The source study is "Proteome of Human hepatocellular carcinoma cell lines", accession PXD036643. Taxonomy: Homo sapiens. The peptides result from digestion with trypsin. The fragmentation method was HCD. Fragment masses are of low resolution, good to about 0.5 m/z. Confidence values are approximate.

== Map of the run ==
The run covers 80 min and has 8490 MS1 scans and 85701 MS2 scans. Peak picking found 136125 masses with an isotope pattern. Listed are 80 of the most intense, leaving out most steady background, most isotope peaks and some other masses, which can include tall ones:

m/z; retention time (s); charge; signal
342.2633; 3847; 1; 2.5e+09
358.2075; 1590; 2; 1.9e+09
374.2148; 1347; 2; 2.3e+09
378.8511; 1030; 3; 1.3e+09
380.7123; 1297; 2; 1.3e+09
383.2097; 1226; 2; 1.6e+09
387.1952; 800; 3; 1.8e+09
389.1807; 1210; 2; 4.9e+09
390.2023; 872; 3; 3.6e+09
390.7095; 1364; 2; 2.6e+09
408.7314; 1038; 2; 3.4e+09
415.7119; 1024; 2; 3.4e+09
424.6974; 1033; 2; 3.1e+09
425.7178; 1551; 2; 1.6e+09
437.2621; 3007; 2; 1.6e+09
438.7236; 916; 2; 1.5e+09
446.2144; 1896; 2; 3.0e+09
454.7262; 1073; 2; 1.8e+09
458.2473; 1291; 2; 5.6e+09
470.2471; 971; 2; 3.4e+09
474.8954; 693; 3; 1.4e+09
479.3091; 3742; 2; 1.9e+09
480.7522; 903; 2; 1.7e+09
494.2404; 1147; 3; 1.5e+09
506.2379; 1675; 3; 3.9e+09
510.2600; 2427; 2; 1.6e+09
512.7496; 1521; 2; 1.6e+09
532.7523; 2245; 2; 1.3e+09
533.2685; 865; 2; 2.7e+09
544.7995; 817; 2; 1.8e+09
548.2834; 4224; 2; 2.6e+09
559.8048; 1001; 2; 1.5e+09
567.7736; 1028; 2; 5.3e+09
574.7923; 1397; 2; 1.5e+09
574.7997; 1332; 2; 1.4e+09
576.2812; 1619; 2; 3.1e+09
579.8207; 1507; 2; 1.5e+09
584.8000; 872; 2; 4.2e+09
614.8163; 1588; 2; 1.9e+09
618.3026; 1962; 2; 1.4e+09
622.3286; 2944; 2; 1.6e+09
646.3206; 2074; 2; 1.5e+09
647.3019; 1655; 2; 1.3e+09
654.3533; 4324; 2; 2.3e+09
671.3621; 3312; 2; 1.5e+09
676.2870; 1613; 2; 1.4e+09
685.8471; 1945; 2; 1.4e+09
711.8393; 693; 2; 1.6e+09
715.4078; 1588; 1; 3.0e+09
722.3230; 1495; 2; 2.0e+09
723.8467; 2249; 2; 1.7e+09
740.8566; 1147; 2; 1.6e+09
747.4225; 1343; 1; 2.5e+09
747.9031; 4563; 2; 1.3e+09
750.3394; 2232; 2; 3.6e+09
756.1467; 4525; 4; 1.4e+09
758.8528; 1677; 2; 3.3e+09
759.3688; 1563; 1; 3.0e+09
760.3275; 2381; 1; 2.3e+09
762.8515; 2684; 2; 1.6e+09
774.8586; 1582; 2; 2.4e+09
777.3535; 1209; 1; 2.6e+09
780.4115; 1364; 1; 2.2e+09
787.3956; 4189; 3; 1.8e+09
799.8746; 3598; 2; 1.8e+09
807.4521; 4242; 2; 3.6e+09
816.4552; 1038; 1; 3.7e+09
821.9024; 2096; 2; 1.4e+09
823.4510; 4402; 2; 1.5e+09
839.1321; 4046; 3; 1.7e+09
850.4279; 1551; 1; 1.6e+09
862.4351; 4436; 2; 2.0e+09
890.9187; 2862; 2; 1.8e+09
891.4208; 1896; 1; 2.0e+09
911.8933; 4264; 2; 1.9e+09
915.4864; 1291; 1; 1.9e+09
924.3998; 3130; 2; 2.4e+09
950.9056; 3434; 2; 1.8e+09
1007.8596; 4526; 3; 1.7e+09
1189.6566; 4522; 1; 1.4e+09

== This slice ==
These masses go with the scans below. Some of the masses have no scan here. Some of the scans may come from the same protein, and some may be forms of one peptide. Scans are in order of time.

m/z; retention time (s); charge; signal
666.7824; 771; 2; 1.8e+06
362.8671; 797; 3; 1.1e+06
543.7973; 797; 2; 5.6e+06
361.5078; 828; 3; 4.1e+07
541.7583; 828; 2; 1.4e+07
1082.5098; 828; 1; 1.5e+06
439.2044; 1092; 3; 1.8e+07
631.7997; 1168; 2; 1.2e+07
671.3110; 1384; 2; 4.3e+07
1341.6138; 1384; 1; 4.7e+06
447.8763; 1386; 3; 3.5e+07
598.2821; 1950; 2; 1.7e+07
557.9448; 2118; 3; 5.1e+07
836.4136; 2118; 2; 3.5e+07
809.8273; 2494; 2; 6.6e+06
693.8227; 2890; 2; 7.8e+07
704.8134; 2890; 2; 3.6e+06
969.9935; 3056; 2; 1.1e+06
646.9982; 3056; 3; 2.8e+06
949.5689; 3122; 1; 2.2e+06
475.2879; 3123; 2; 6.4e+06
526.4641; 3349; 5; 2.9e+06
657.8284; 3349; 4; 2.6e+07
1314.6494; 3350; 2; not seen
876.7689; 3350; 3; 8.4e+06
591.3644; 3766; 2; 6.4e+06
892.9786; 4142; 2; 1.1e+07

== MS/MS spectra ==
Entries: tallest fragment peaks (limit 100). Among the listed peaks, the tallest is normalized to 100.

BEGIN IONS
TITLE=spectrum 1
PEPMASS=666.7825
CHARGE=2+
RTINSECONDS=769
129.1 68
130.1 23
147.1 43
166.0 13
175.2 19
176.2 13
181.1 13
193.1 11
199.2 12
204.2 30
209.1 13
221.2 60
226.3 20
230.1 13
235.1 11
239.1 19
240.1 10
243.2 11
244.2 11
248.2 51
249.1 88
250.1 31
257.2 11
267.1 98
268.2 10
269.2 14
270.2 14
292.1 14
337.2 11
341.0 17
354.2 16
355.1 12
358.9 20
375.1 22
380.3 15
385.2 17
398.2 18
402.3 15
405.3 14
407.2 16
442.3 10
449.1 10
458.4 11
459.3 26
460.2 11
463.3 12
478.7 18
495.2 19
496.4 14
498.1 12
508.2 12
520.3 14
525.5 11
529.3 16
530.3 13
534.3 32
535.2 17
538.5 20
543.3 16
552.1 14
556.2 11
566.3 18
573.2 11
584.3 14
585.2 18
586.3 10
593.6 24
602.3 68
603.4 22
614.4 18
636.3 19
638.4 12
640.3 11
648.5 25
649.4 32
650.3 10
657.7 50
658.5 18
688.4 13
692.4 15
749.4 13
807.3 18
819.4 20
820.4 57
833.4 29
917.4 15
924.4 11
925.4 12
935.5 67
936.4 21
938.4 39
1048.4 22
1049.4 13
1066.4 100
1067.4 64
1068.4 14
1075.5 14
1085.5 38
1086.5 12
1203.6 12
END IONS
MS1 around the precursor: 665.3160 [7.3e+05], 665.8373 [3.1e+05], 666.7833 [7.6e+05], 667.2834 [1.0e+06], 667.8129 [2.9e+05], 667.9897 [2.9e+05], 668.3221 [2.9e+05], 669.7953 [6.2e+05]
Labelled peaks: 147.1 = y1 +K | 248.2 = y2 +T | 385.2 = y3 +D(+21.98) | 636.3 = y5 +NH | 749.4 = y6 +I | 375.1 = y6++ | 820.4 = y7 +A | 935.5 = y8 +D | 1066.4 = y9 +M | 1203.6 = y10 +H | 602.3 = y10++ | 267.1 = b2 +EH | 398.2 = b3 +M | 584.3 = b5 +DA | 1085.5 = b9 | 129.1 = y1-H2O | 230.1 = y2-H2O | 917.4 = y8-H2O | 1048.4 = y9-H2O | 249.1 = b2-H2O | 495.2 = b4-H2O | 239.1 = a2 | 657.7 = precursor-H2O++ | 936.4 = y8 iso1 | 1067.4 = y9 iso1 | 1086.5 = b9 iso1
Potential peptides:
1. EHMDAINHDTK with a sodium ion in place of a proton (+21.982 Da) (unlocalised): probable, 90%

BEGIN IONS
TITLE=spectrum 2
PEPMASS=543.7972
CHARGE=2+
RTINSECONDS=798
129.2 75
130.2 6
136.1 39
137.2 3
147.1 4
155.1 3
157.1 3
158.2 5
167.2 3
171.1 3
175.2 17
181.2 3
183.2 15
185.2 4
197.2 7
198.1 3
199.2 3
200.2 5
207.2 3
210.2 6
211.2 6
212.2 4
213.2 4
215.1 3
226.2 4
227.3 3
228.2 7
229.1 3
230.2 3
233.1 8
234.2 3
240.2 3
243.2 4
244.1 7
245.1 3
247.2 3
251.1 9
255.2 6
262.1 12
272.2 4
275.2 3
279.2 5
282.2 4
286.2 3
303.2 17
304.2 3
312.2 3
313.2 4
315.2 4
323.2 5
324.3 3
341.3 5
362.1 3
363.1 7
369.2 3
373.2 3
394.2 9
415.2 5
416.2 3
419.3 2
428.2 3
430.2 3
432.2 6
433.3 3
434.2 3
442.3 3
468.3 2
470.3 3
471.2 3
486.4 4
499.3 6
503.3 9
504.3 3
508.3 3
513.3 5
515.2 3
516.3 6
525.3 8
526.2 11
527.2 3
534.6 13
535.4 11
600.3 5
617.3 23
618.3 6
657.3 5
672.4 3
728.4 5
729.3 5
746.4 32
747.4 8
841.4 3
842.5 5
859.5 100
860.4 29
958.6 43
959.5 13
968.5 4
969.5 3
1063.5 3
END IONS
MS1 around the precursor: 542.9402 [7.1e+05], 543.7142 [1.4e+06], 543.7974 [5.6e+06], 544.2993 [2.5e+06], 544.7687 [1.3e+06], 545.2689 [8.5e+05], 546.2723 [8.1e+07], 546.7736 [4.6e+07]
Labelled peaks: 175.2 = y1 +R | 303.2 = y3 +GA | 432.2 = y4 +E | 503.3 = y5 +A | 617.3 = y6 +N | 746.4 = y7 +E | 859.5 = y8 +L | 958.6 = y9 +V | 341.3 = b3 +KVL | 470.3 = b4 +E | 286.2 = y3-NH3 | 415.2 = y4-NH3 | 600.3 = y6-NH3 | 728.4 = y7-H2O | 842.5 = y8-NH3 | 210.2 = b2-H2O | 211.2 = b2-NH3 | 323.2 = b3-H2O | 200.2 = a2 | 442.3 = a4 | 534.6 = precursor-H2O++ | 504.3 = y5 iso1 | 618.3 = y6 iso1 | 747.4 = y7 iso1 | 860.4 = y8 iso1 | 959.5 = y9 iso1
Potential peptides:
1. KVLENAEGAR: secure, 99%

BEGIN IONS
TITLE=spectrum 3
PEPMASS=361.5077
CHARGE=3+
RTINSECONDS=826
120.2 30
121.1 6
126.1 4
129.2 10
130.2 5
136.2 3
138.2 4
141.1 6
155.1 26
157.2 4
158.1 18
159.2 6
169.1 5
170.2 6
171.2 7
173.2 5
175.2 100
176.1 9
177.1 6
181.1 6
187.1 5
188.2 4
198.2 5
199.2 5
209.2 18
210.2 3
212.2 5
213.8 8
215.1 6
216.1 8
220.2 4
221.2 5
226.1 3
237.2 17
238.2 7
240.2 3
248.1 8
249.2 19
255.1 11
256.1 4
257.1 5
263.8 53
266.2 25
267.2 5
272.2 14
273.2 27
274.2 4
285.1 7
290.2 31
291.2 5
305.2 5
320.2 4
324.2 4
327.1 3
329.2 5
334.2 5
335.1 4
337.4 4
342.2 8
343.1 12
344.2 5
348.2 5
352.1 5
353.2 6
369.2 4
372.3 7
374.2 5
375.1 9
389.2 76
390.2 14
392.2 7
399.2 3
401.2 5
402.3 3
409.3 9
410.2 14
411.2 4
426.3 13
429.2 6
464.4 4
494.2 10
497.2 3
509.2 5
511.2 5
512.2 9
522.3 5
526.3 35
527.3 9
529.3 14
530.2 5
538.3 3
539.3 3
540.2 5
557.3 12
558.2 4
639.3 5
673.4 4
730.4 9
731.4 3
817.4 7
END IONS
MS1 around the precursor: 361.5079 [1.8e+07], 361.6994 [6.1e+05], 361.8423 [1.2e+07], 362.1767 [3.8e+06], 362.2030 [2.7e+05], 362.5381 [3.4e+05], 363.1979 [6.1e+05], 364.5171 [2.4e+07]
Labelled peaks: 175.2 = y1 +R | 290.2 = y2 +D | 389.2 = y3 +V | 526.3 = y4 +H | 263.8 = y4++ | 673.4 = y5 +F | 730.4 = y6 +G | 817.4 = y7 +S | 409.3 = y7++ | 266.2 = b2 +HQ | 353.2 = b3 +S | 410.2 = b4 +G | 557.3 = b5 +F | 158.1 = y1-NH3 | 272.2 = y2-H2O | 248.1 = b2-H2O | 249.2 = b2-NH3 | 273.2 = y2-NH3 or y7+++ | 120.2 = F immonium | 390.2 = y3 iso1 | 411.2 = b4 iso1 | 527.3 = y4 iso1 | 558.2 = b5 iso1 | 731.4 = y6 iso1
Potential peptides:
1. HQSGFHVDR: secure, 99%

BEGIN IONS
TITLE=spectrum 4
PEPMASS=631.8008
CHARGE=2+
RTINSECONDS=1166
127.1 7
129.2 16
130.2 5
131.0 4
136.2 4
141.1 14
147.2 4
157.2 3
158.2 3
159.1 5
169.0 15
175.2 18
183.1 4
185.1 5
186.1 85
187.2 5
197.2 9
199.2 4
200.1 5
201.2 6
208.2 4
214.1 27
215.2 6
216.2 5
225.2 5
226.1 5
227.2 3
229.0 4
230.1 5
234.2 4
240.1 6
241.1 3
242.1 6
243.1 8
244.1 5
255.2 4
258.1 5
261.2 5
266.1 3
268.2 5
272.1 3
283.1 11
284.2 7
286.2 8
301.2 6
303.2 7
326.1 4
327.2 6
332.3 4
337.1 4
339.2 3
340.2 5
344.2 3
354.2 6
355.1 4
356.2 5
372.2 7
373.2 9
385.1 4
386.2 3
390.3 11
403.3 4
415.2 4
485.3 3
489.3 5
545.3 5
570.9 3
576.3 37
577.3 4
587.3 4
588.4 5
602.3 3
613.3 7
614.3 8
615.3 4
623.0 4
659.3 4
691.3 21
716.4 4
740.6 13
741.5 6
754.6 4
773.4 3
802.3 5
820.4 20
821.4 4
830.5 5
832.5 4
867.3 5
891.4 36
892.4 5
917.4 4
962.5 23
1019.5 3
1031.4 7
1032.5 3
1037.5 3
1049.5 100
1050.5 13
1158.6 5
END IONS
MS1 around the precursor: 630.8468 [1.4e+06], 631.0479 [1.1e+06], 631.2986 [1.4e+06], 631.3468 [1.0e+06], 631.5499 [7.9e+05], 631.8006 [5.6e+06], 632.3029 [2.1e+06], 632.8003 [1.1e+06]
Labelled peaks: 175.2 = y1 +R | 303.2 = y2 +Q | 390.3 = y3 +S | 489.3 = y4 +V | 576.3 = y5 +S | 691.3 = y6 +D | 820.4 = y7 +E | 891.4 = y8 +A | 962.5 = y9 +A | 1049.5 = y10 +S | 214.1 = b2 +NV | 301.2 = b3 +S | 286.2 = y2-NH3 | 373.2 = y3-NH3 | 197.2 = b2-NH3 | 283.1 = b3-H2O | 354.2 = b4-H2O | 186.1 = a2 | 344.2 = a4 | 415.2 = a5 | 659.3 = a7 | 577.3 = y5 iso1 | 821.4 = y7 iso1 | 892.4 = y8 iso1 | 1050.5 = y10 iso1
Potential peptides:
1. NVSAAEDSVSQR: secure, 99%

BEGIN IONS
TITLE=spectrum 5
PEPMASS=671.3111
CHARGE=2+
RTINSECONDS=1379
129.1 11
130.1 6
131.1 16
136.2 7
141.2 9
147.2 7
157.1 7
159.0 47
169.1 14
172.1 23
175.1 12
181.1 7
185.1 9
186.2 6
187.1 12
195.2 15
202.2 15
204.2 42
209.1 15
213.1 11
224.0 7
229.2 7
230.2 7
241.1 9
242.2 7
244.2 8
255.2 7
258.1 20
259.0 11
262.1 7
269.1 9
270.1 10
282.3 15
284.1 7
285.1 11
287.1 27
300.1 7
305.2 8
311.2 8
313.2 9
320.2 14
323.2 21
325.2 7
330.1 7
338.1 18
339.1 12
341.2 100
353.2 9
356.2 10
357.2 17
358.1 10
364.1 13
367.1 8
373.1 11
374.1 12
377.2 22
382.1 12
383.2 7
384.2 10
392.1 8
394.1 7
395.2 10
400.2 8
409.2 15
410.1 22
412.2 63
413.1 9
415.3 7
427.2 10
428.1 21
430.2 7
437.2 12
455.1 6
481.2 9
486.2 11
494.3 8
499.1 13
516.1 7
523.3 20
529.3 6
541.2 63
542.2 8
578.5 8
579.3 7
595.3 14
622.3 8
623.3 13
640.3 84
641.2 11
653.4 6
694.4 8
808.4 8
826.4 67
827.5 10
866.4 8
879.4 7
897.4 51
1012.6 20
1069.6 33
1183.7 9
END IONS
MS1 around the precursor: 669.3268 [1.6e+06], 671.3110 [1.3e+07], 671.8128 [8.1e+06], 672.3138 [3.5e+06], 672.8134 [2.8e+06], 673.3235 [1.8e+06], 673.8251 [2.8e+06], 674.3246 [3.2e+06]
Labelled peaks: 147.2 = y1 +K | 204.2 = y2 +G | 341.2 = y3 +H | 412.2 = y4 +A | 541.2 = y5 +E | 640.3 = y6 +V | 826.4 = y7 +W | 897.4 = y8 +A | 1012.6 = y9 +D | 1069.6 = y10 +G | 1183.7 = y11 +N | 330.1 = b4 | 516.1 = b6 +DA | 129.1 = y1-H2O | 187.1 = y2-NH3 | 323.2 = y3-H2O | 394.1 = y4-H2O | 395.2 = y4-NH3 | 523.3 = y5-H2O | 622.3 = y6-H2O | 879.4 = y8-H2O | 141.2 = b2-H2O | 255.2 = b3-H2O | 313.2 = b4-NH3 | 427.2 = b5-H2O | 428.1 = b5-NH3 | 499.1 = b6-NH3 | 131.1 = a2 | 413.1 = y4 iso1 | 542.2 = y5 iso1 | 641.2 = y6 iso1 | 827.5 = y7 iso1
Potential peptides:
1. ASNGDAWVEAHGK: secure, 99%

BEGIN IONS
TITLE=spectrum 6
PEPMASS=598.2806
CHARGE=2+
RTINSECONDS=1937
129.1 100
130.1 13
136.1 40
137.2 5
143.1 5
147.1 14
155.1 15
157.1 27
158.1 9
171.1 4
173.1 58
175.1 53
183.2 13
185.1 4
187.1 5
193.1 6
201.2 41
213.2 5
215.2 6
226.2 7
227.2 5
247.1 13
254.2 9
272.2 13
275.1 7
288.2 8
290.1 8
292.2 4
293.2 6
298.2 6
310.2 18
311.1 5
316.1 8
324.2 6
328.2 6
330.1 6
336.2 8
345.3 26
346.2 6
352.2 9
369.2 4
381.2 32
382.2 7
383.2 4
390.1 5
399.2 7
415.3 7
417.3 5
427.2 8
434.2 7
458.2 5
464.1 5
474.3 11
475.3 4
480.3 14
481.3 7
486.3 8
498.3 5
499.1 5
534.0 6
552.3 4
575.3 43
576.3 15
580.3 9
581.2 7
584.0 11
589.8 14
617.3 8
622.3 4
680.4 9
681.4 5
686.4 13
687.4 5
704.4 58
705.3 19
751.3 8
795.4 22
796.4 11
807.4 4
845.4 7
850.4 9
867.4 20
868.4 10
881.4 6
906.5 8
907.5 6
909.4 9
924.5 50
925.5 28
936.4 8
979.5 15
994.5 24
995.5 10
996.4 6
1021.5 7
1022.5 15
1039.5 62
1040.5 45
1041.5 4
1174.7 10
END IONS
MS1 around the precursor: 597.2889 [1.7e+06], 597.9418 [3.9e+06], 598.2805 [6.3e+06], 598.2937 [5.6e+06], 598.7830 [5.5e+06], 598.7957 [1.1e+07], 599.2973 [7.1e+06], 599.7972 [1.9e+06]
Labelled peaks: 175.1 = y1 +R | 288.2 = y2 +I | 345.3 = y3 +G | 474.3 = y4 +E | 575.3 = y5 +T | 704.4 = y6 +E | 867.4 = y7 +Y | 434.2 = y7++ | 924.5 = y8 +G | 1039.5 = y9 +D | 157.1 = b2 +GV | 272.2 = b3 +D | 328.2 = y3-NH3 | 686.4 = y6-H2O | 850.4 = y7-NH3 | 1022.5 = y9-NH3 | 254.2 = b3-H2O | 129.1 = a2 | 136.1 = Y immonium | 475.3 = y4 iso1 | 576.3 = y5 iso1 | 705.3 = y6 iso1 | 868.4 = y7 iso1 | 925.5 = y8 iso1 | 1040.5 = y9 iso1
Potential peptides:
1. GVDGYETEGIR: secure, 99%

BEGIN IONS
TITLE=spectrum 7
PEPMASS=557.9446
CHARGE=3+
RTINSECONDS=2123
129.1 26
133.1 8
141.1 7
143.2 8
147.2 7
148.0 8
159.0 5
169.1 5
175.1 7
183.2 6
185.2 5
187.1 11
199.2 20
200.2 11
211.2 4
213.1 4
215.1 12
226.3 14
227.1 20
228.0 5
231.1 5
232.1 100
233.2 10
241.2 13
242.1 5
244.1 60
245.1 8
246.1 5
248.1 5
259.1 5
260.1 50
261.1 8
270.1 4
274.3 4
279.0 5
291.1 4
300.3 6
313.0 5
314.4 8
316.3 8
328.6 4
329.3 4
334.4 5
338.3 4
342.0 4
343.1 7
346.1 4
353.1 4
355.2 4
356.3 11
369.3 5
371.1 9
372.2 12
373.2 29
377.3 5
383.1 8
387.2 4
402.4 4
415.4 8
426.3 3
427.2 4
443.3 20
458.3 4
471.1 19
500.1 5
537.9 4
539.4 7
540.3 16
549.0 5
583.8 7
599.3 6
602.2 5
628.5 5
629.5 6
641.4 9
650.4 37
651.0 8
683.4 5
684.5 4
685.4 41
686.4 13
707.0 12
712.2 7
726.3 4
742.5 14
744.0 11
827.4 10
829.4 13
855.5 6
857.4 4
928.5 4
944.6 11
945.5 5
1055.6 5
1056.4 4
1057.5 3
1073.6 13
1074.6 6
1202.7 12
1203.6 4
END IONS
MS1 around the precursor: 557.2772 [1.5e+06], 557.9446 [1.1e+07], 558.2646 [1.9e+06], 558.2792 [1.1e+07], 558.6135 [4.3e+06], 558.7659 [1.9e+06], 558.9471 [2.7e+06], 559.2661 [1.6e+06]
Labelled peaks: 147.2 = y1 +K | 244.1 = y2 +P | 443.3 = y4 +AK | 685.4 = y6 +EL | 742.5 = y7 +G | 829.4 = y8 +S | 415.4 = y8++ | 944.6 = y9 +D | 1073.6 = y10 +E | 1202.7 = y11 +E | 650.4 = y12++ +P | 707.0 = y13++ +L | 260.1 = b2 +C(+57.02)V | 373.2 = b3 +L | 599.3 = b5 +PE | 129.1 = y1-H2O | 227.1 = y2-NH3 | 426.3 = y4-NH3 | 641.4 = y12-H2O++ | 133.1 = a1 | 232.1 = a2 | 187.1 = b3++ or y3++ | 372.2 = y3 or y7++ | 686.4 = y6 iso1 | 945.5 = y9 iso1 | 1074.6 = y10 iso1 | 1203.6 = y11 iso1
Potential peptides:
1. C(+57.02)VLPEEDSGELAKPK: secure, 99%

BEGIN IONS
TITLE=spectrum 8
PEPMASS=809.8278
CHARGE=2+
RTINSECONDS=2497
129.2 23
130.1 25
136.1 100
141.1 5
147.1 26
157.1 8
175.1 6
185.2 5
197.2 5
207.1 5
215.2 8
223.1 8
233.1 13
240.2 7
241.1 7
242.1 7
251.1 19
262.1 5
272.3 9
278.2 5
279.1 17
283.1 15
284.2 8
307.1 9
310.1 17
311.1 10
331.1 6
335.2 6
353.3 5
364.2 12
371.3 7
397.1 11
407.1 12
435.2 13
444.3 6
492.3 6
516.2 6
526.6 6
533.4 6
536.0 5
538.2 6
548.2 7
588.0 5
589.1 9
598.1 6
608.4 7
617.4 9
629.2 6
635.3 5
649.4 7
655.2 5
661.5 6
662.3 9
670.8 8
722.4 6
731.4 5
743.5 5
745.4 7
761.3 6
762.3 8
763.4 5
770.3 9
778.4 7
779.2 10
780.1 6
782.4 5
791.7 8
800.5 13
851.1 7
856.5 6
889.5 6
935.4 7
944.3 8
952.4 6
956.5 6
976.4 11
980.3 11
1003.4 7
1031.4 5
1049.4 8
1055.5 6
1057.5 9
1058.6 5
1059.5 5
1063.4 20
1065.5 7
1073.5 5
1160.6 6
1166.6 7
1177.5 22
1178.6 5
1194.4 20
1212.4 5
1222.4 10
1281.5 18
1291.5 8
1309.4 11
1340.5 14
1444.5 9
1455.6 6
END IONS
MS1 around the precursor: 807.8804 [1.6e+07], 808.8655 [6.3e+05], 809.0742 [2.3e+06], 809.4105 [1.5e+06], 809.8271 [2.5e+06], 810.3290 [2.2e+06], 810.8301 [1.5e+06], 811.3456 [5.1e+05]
Labelled peaks: no ion series assigned
Potential peptides: unknown

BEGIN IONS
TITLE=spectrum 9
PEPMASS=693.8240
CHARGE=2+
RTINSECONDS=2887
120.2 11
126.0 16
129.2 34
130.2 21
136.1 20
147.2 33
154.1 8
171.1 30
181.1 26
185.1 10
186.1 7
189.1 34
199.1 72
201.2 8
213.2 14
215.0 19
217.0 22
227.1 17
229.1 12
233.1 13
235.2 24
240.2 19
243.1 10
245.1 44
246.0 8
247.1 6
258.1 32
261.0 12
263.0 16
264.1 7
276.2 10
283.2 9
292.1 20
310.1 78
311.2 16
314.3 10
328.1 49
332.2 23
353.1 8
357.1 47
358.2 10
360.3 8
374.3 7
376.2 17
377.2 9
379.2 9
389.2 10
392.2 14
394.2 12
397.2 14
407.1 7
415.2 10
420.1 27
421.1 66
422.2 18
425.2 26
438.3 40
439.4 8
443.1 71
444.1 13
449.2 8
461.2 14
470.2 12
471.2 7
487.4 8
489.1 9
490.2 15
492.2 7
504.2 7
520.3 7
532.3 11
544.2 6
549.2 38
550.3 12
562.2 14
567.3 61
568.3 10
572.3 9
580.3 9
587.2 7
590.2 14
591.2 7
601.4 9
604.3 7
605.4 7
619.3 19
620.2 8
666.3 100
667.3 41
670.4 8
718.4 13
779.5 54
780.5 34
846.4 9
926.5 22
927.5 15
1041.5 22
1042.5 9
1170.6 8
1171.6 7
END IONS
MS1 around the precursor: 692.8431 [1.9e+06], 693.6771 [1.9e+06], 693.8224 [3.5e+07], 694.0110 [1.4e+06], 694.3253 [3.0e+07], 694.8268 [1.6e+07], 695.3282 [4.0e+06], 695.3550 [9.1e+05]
Labelled peaks: 147.2 = y1 +K | 310.1 = y2 +Y | 438.3 = y3 +Q | 567.3 = y4 +E | 666.3 = y5 +V | 779.5 = y6 +I | 926.5 = y7 +F | 1041.5 = y8 +D | 1170.6 = y9 +E | 217.0 = b2 +ES | 461.2 = b4 +ED | 292.1 = y2-H2O | 420.1 = y3-H2O | 421.1 = y3-NH3 | 549.2 = y4-H2O | 199.1 = b2-H2O | 328.1 = b3-H2O | 443.1 = b4-H2O | 590.2 = b5-H2O | 189.1 = a2 | 136.1 = Y immonium | 422.2 = y3-NH3 iso1 | 439.4 = y3 iso1 | 444.1 = b4-H2O iso1 | 550.3 = y4-H2O iso1 | 568.3 = y4 iso1 | 667.3 = y5 iso1 | 780.5 = y6 iso1 | 927.5 = y7 iso1 | 1042.5 = y8 iso1 | 1171.6 = y9 iso1
Potential peptides:
1. ESEDFIVEQYK: secure, 99%

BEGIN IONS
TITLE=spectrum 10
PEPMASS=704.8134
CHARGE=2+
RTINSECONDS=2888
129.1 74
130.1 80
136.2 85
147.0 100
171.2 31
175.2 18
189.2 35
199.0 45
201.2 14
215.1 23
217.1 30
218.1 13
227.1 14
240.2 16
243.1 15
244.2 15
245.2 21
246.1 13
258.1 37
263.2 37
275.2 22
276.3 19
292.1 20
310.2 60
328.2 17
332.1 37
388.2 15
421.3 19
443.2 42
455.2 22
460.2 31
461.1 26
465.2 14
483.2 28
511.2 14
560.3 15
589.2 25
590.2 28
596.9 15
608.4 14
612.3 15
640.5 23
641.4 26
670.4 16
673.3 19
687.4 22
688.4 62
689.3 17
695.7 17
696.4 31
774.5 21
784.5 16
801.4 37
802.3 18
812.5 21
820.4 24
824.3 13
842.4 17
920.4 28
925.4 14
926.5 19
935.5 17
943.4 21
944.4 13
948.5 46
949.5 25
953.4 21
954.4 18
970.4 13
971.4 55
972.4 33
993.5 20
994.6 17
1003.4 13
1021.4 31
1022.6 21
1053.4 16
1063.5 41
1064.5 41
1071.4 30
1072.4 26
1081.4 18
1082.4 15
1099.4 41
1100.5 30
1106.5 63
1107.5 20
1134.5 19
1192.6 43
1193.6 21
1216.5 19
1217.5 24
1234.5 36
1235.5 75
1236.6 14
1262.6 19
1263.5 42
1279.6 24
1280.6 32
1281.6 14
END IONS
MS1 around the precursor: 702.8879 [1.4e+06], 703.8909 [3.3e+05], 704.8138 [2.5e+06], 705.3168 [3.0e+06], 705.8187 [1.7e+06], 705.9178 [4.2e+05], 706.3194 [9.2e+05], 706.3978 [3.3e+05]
Relative to scan 9, the neutral mass is about 21.98 Da heavier. Shared peaks include scan 9's b2, b4, y1 and y2. Moved by the same mass: that scan's y4 to 589.2, y5 to 688.4, y6 to 801.4, y7 to 948.5, y8 to 1063.5.
Labelled peaks: 147.0 = y1 +K | 310.2 = y2 +Y | 589.2 = y4 +E(+21.98)Q | 688.4 = y5 +V | 801.4 = y6 +I | 948.5 = y7 +F | 1063.5 = y8 +D | 1192.6 = y9 +E | 596.9 = y9++ | 1279.6 = y10 +S | 640.5 = y10++ | 217.1 = b2 +ES | 461.1 = b4 +ED | 608.4 = b5 +F | 820.4 = b7 +IV | 971.4 = b8 +E(+21.98) | 1099.4 = b9 +Q | 129.1 = y1-H2O | 199.0 = b2-H2O | 443.2 = b4-H2O | 590.2 = b5-H2O | 953.4 = b8-H2O | 1081.4 = b9-H2O | 189.2 = a2 | 943.4 = a8 | 1262.6 = b10 or y10-NH3 | 695.7 = precursor-H2O++ | 136.2 = Y immonium | 689.3 = y5 iso1 | 949.5 = y7 iso1 | 972.4 = b8 iso1 | 1100.5 = b9 iso1 | 1193.6 = y9 iso1
Potential peptides:
1. ESEDFIVEQYK plus a sodium ion in place of a proton (+21.982 Da), site not determined: probable, 90%

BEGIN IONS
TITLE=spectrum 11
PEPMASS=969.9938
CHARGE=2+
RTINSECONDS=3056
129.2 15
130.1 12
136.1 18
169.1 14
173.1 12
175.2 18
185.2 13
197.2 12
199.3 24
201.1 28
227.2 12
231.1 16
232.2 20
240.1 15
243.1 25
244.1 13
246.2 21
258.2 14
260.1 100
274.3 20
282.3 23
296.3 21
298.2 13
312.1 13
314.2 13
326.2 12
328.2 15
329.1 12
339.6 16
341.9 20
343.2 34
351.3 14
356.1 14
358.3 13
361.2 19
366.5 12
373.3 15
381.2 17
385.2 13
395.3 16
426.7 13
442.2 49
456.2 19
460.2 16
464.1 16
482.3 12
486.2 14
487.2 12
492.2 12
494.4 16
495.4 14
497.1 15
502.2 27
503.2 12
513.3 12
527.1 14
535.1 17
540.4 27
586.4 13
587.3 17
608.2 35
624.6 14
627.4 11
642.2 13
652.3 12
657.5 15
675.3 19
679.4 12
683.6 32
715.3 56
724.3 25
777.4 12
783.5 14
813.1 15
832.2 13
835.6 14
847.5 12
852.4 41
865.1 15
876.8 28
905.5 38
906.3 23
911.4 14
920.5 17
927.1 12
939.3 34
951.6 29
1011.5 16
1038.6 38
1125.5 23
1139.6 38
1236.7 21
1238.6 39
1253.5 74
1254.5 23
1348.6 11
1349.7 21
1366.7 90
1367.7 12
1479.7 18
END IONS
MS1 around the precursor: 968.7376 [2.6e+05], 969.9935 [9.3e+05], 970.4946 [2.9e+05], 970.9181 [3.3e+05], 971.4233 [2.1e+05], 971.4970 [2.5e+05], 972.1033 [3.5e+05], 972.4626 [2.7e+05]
Labelled peaks: 502.2 = y4 | 715.3 = y6 +GR | 852.4 = y7 +H | 1038.6 = y8 +W | 1139.6 = y9 +T | 1253.5 = y10 +N | 627.4 = y10++ | 1366.7 = y11 +L | 683.6 = y11++ | 1479.7 = y12 +I | 920.5 = y15++ +C(+57.02)LS | 260.1 = b2 +VC(+57.02) | 373.3 = b3 +L | 460.2 = b4 +S | 258.2 = y2-H2O | 1348.6 = y11-H2O | 1349.7 = y11-NH3 | 442.2 = b4-H2O | 783.5 = b7-NH3 | 232.2 = a2 | 503.2 = y4 iso1 | 1254.5 = y10 iso1 | 1367.7 = y11 iso1
Potential peptides:
1. VC(+57.02)LSILNTWHGRPEEK: secure, 99%

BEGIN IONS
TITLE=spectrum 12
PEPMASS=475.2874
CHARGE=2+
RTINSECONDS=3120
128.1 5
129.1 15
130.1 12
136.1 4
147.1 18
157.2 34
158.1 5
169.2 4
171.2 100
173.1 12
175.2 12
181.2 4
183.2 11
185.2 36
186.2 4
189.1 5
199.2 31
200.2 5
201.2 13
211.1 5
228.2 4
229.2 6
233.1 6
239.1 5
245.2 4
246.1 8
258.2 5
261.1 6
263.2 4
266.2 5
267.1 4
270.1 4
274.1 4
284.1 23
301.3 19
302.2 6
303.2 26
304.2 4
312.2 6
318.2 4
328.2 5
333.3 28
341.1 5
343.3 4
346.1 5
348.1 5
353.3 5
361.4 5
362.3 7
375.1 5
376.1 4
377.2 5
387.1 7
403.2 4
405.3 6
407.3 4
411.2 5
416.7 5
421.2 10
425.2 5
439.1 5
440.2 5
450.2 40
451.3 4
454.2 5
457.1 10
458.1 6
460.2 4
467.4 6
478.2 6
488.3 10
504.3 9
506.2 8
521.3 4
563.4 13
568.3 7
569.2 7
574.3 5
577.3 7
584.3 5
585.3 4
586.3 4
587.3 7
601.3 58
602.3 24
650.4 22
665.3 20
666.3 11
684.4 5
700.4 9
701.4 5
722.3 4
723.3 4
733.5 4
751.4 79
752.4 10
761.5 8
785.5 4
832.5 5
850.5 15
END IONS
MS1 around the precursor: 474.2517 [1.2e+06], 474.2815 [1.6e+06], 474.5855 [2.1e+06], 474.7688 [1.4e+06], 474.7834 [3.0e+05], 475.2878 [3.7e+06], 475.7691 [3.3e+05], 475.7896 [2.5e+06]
Labelled peaks: 147.1 = y1 +K | 246.1 = y2 +V | 303.2 = y3 +G | 450.2 = y4 +F | 563.4 = y5 +I | 650.4 = y6 +S | 751.4 = y7 +T | 850.5 = y8 +V | 199.2 = b2 +VV | 387.1 = b4 +TS | 129.1 = y1-H2O | 228.2 = y2-H2O | 229.2 = y2-NH3 | 832.5 = y8-H2O | 181.2 = b2-H2O | 785.5 = b8-H2O | 171.2 = a2 | 451.3 = y4 iso1 | 752.4 = y7 iso1
Potential peptides:
1. VVTSIFGVK: secure, 99%

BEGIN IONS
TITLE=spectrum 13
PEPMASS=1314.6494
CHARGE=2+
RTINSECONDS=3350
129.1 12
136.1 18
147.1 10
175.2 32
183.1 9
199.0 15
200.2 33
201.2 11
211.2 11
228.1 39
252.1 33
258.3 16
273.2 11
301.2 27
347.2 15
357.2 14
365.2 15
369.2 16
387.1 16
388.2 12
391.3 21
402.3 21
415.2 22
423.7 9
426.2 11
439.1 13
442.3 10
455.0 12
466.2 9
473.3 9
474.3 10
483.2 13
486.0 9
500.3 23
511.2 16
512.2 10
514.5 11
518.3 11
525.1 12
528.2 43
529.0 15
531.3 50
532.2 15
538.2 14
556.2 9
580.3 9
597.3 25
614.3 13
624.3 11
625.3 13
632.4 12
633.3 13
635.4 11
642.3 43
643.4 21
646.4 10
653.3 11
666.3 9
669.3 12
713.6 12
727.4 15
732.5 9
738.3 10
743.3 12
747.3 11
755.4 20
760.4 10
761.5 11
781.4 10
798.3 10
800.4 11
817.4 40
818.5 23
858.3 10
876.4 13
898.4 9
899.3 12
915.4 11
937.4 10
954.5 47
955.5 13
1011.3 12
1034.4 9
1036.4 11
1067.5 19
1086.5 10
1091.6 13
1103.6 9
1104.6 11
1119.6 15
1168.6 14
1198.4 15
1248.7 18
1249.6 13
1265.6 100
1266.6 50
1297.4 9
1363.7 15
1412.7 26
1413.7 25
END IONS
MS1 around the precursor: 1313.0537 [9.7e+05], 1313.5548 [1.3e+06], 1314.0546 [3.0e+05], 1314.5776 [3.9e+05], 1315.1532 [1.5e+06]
Labelled peaks: 175.2 = y1 +R | 402.3 = y3 +VK | 531.3 = y4 +E | 646.4 = y5 +D | 760.4 = y6 +N | 817.4 = y7 +G | 954.5 = y8 +H | 1067.5 = y9 +I | 1168.6 = y10 +T | 1265.6 = y11 +P | 633.3 = y11++ | 1412.7 = y12 +F | 1119.6 = y19++ | 228.1 = b2 +NL | 391.3 = b3 +Y | 528.2 = b4 +H | 642.3 = b5 +N | 755.4 = b6 +L | 915.4 = b7 +C(+57.02) | 1103.6 = b9 +TS | 1363.7 = b11 +LF | 743.3 = y6-NH3 | 800.4 = y7-NH3 | 211.2 = b2-NH3 | 511.2 = b4-NH3 | 624.3 = b5-H2O | 625.3 = b5-NH3 | 738.3 = b6-NH3 | 898.4 = b7-NH3 | 1086.5 = b9-NH3 | 200.2 = a2 | 500.3 = a4 | 614.3 = a5 | 727.4 = a6 | 937.4 = y8-NH3 or y16++ | 136.1 = Y immonium | 529.0 = b4 iso1 | 532.2 = y4 iso1 | 643.4 = b5 iso1 | 818.5 = y7 iso1 | 955.5 = y8 iso1 | 1266.6 = y11 iso1 | 1413.7 = y12 iso1
Potential peptides:
1. NLYHNLC(+57.02)TSLFPTIHGNDEVKR: secure, 99%

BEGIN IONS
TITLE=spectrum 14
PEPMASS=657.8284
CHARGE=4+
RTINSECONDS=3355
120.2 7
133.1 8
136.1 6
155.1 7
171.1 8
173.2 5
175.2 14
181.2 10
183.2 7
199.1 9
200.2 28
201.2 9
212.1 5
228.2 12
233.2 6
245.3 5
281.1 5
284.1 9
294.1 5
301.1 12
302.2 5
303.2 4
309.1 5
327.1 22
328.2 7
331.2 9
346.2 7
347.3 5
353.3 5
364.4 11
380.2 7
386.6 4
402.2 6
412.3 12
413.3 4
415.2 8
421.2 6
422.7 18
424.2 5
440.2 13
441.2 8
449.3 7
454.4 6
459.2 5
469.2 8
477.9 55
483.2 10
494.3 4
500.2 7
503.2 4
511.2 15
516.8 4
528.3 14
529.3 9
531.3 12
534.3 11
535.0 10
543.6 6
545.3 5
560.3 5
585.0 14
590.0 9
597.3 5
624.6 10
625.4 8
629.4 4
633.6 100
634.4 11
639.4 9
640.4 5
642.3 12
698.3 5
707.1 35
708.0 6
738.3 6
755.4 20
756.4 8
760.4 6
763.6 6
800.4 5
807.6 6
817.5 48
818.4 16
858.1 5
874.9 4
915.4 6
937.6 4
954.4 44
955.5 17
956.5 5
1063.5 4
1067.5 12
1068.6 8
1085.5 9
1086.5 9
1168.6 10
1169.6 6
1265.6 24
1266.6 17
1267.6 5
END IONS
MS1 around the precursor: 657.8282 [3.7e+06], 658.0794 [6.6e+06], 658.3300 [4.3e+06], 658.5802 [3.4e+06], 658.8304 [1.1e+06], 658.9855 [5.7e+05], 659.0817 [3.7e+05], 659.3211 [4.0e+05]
Same neutral mass as scan 13, in a different charge state and at about the same time. Recurring here: scan 13's y4, y6, y7, y8, y9, y10, y11 and y11++.
Labelled peaks: 175.2 = y1 +R | 402.2 = y3 +VK | 531.3 = y4 +E | 760.4 = y6 +ND | 817.5 = y7 +G | 954.4 = y8 +H | 477.9 = y8++ | 1067.5 = y9 +I | 534.3 = y9++ | 1168.6 = y10 +T | 585.0 = y10++ | 1265.6 = y11 +P | 633.6 = y11++ | 422.7 = y11+++ | 707.1 = y12++ +F | 763.6 = y13++ +L | 228.2 = b2 +NL | 528.3 = b4 +YH | 642.3 = b5 +N | 755.4 = b6 +L | 915.4 = b7 +C(+57.02) | 800.4 = y7-NH3 | 511.2 = b4-NH3 | 738.3 = b6-NH3 | 1085.5 = b9-H2O | 1086.5 = b9-NH3 | 200.2 = a2 | 120.2 = F immonium | 136.1 = Y immonium | 756.4 = b6 iso1 | 818.4 = y7 iso1 | 955.5 = y8 iso1 | 1068.6 = y9 iso1 | 1169.6 = y10 iso1 | 1266.6 = y11 iso1
Potential peptides:
1. NLYHNLC(+57.02)TSLFPTIHGNDEVKR: secure, 99%

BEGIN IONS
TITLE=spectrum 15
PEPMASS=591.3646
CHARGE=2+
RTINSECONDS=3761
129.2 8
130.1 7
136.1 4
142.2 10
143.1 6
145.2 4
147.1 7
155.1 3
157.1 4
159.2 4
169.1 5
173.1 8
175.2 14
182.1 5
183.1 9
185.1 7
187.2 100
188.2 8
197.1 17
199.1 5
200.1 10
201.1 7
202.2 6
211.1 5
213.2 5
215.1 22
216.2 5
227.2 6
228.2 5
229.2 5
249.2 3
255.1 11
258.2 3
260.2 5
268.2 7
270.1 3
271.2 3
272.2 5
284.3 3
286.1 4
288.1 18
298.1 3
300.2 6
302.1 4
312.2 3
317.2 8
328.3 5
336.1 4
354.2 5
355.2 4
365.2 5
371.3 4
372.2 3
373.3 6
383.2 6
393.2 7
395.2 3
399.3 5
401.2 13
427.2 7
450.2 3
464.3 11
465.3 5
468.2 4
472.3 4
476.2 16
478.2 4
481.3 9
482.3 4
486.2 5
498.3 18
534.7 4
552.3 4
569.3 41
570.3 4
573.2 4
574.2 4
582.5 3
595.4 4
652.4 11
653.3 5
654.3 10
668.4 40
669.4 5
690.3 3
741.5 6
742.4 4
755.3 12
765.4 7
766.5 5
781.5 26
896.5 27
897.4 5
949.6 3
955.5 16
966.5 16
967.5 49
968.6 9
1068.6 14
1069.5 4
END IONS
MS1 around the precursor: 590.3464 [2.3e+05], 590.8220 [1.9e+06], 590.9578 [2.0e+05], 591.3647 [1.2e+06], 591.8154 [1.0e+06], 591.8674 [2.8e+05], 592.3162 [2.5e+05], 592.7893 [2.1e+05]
Labelled peaks: 175.2 = y1 +R | 288.1 = y2 +L | 498.3 = y4 +PI | 569.3 = y5 +A | 668.4 = y6 +V | 781.5 = y7 +L | 896.5 = y8 +D | 967.5 = y9 +A | 1068.6 = y10 +T | 215.1 = b2 +IT | 286.1 = b3 +A | 270.1 = y2-H2O | 481.3 = y4-NH3 | 949.6 = y9-H2O | 197.1 = b2-H2O | 268.2 = b3-H2O | 383.2 = b4-H2O | 595.4 = b6-H2O | 187.2 = a2 | 258.2 = a3 | 373.3 = a4 | 401.2 = b4 or y3 | 482.3 = y4-NH3 iso1 | 570.3 = y5 iso1 | 669.4 = y6 iso1 | 897.4 = y8 iso1 | 968.6 = y9 iso1 | 1069.5 = y10 iso1
Potential peptides:
1. ITADLVAPILR: secure, 99%

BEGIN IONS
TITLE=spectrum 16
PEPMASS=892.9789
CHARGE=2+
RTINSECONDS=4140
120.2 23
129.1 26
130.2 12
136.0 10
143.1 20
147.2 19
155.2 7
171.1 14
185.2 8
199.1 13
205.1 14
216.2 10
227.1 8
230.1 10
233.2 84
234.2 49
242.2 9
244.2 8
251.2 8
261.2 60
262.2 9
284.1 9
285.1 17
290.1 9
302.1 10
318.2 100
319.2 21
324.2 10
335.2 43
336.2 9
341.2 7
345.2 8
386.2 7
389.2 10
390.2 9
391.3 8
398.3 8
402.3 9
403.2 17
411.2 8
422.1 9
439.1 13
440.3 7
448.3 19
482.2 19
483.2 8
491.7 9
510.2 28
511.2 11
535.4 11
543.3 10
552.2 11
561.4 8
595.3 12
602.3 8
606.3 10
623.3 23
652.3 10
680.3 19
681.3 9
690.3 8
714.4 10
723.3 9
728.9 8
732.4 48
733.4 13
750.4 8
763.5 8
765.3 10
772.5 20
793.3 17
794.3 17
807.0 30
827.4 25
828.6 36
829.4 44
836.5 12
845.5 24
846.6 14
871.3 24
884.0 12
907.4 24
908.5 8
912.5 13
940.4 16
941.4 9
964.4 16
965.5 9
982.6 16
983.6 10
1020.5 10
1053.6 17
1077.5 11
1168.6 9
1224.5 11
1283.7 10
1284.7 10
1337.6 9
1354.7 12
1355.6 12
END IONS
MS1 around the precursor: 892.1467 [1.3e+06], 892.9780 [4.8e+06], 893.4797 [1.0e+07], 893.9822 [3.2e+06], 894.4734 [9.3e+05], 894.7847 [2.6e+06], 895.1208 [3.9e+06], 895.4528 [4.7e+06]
Labelled peaks: 147.2 = y1 +K | 234.2 = y2 +S | 335.2 = y3 +T | 448.3 = y4 +L | 561.4 = y5 +L | 732.4 = y7 +GN | 845.5 = y8 +I | 982.6 = y9 +H | 1168.6 = y11 +DA | 1283.7 = y12 +D | 1354.7 = y13 +A | 836.5 = y16++ +FGI | 261.2 = b2 +IF | 318.2 = b3 +G | 940.4 = b9 | 1224.5 = b12 +IGN | 1337.6 = b13 +L | 129.1 = y1-H2O | 216.2 = y2-H2O | 233.2 = a2 | 290.1 = a3 | 714.4 = y7-H2O or b7-H2O | 1053.6 = y10 or b10 | 884.0 = precursor-H2O++ | 120.2 = F immonium | 733.4 = y7 iso1 | 846.6 = y8 iso1 | 941.4 = b9 iso1 | 983.6 = y9 iso1 | 1284.7 = y12 iso1 | 1355.6 = y13 iso1
Potential peptides:
1. IFGIADDAHIGNLLTSK: secure, 99%

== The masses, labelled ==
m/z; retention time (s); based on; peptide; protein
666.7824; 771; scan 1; EHMDAINHDTK with a sodium ion in place of a proton (+21.982 Da) (unlocalised); SMC3
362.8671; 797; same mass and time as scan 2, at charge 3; KVLENAEGAR; HSPA9
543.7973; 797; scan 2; KVLENAEGAR; HSPA9
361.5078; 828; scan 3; HQSGFHVDR; IARS1
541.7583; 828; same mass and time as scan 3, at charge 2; HQSGFHVDR; IARS1
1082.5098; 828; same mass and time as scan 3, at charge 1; HQSGFHVDR; IARS1
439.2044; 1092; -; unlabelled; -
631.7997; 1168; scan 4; NVSAAEDSVSQR; DDX56
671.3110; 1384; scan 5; ASNGDAWVEAHGK; HSPA9
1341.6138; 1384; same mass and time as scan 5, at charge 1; ASNGDAWVEAHGK; HSPA9
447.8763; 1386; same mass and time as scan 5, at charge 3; ASNGDAWVEAHGK; HSPA9
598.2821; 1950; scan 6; GVDGYETEGIR; MCM6
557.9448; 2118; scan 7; C(+57.02)VLPEEDSGELAKPK; STRAP
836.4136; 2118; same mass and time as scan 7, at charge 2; C(+57.02)VLPEEDSGELAKPK; STRAP
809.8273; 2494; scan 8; unlabelled; -
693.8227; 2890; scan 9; ESEDFIVEQYK; MCM6
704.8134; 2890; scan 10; ESEDFIVEQYK plus a sodium ion in place of a proton (+21.982 Da), site not determined; MCM6
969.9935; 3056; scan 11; VC(+57.02)LSILNTWHGRPEEK; BIRC6
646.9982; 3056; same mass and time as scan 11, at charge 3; VC(+57.02)LSILNTWHGRPEEK; BIRC6
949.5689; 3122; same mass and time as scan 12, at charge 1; VVTSIFGVK; IARS1
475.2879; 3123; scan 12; VVTSIFGVK; IARS1
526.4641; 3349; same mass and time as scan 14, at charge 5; NLYHNLC(+57.02)TSLFPTIHGNDEVKR; MCM6
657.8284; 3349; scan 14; NLYHNLC(+57.02)TSLFPTIHGNDEVKR; MCM6
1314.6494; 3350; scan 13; NLYHNLC(+57.02)TSLFPTIHGNDEVKR; MCM6
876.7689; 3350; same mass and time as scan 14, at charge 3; NLYHNLC(+57.02)TSLFPTIHGNDEVKR; MCM6
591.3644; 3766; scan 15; ITADLVAPILR; BIRC6
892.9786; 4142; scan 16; IFGIADDAHIGNLLTSK; DPY19L1

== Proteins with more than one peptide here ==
- Scans 2 and 5: 2 peptides of Stress-70 protein, mitochondrial (HSPA9, P38646). These scans cover residues 76-85 and 147-159 of its 679 residues.
- Scans 3 and 12: 2 peptides of Isoleucine--tRNA ligase, cytoplasmic (IARS1, P41252). These scans cover residues 73-81 and 1117-1125 of its 1262 residues.
- Scans 6, 9, 10, 13 and 14: 3 peptides of DNA replication licensing factor MCM6 (MCM6, Q14566). These scans cover residues 272-282, 345-366 and 589-599 of its 821 residues.
- Scans 11 and 15: 2 peptides of Dual E2 ubiquitin-conjugating enzyme/E3 ubiquitin-protein ligase BIRC6 (BIRC6, Q9NR09). These scans cover residues 3678-3688 and 4665-4680 of its 4857 residues.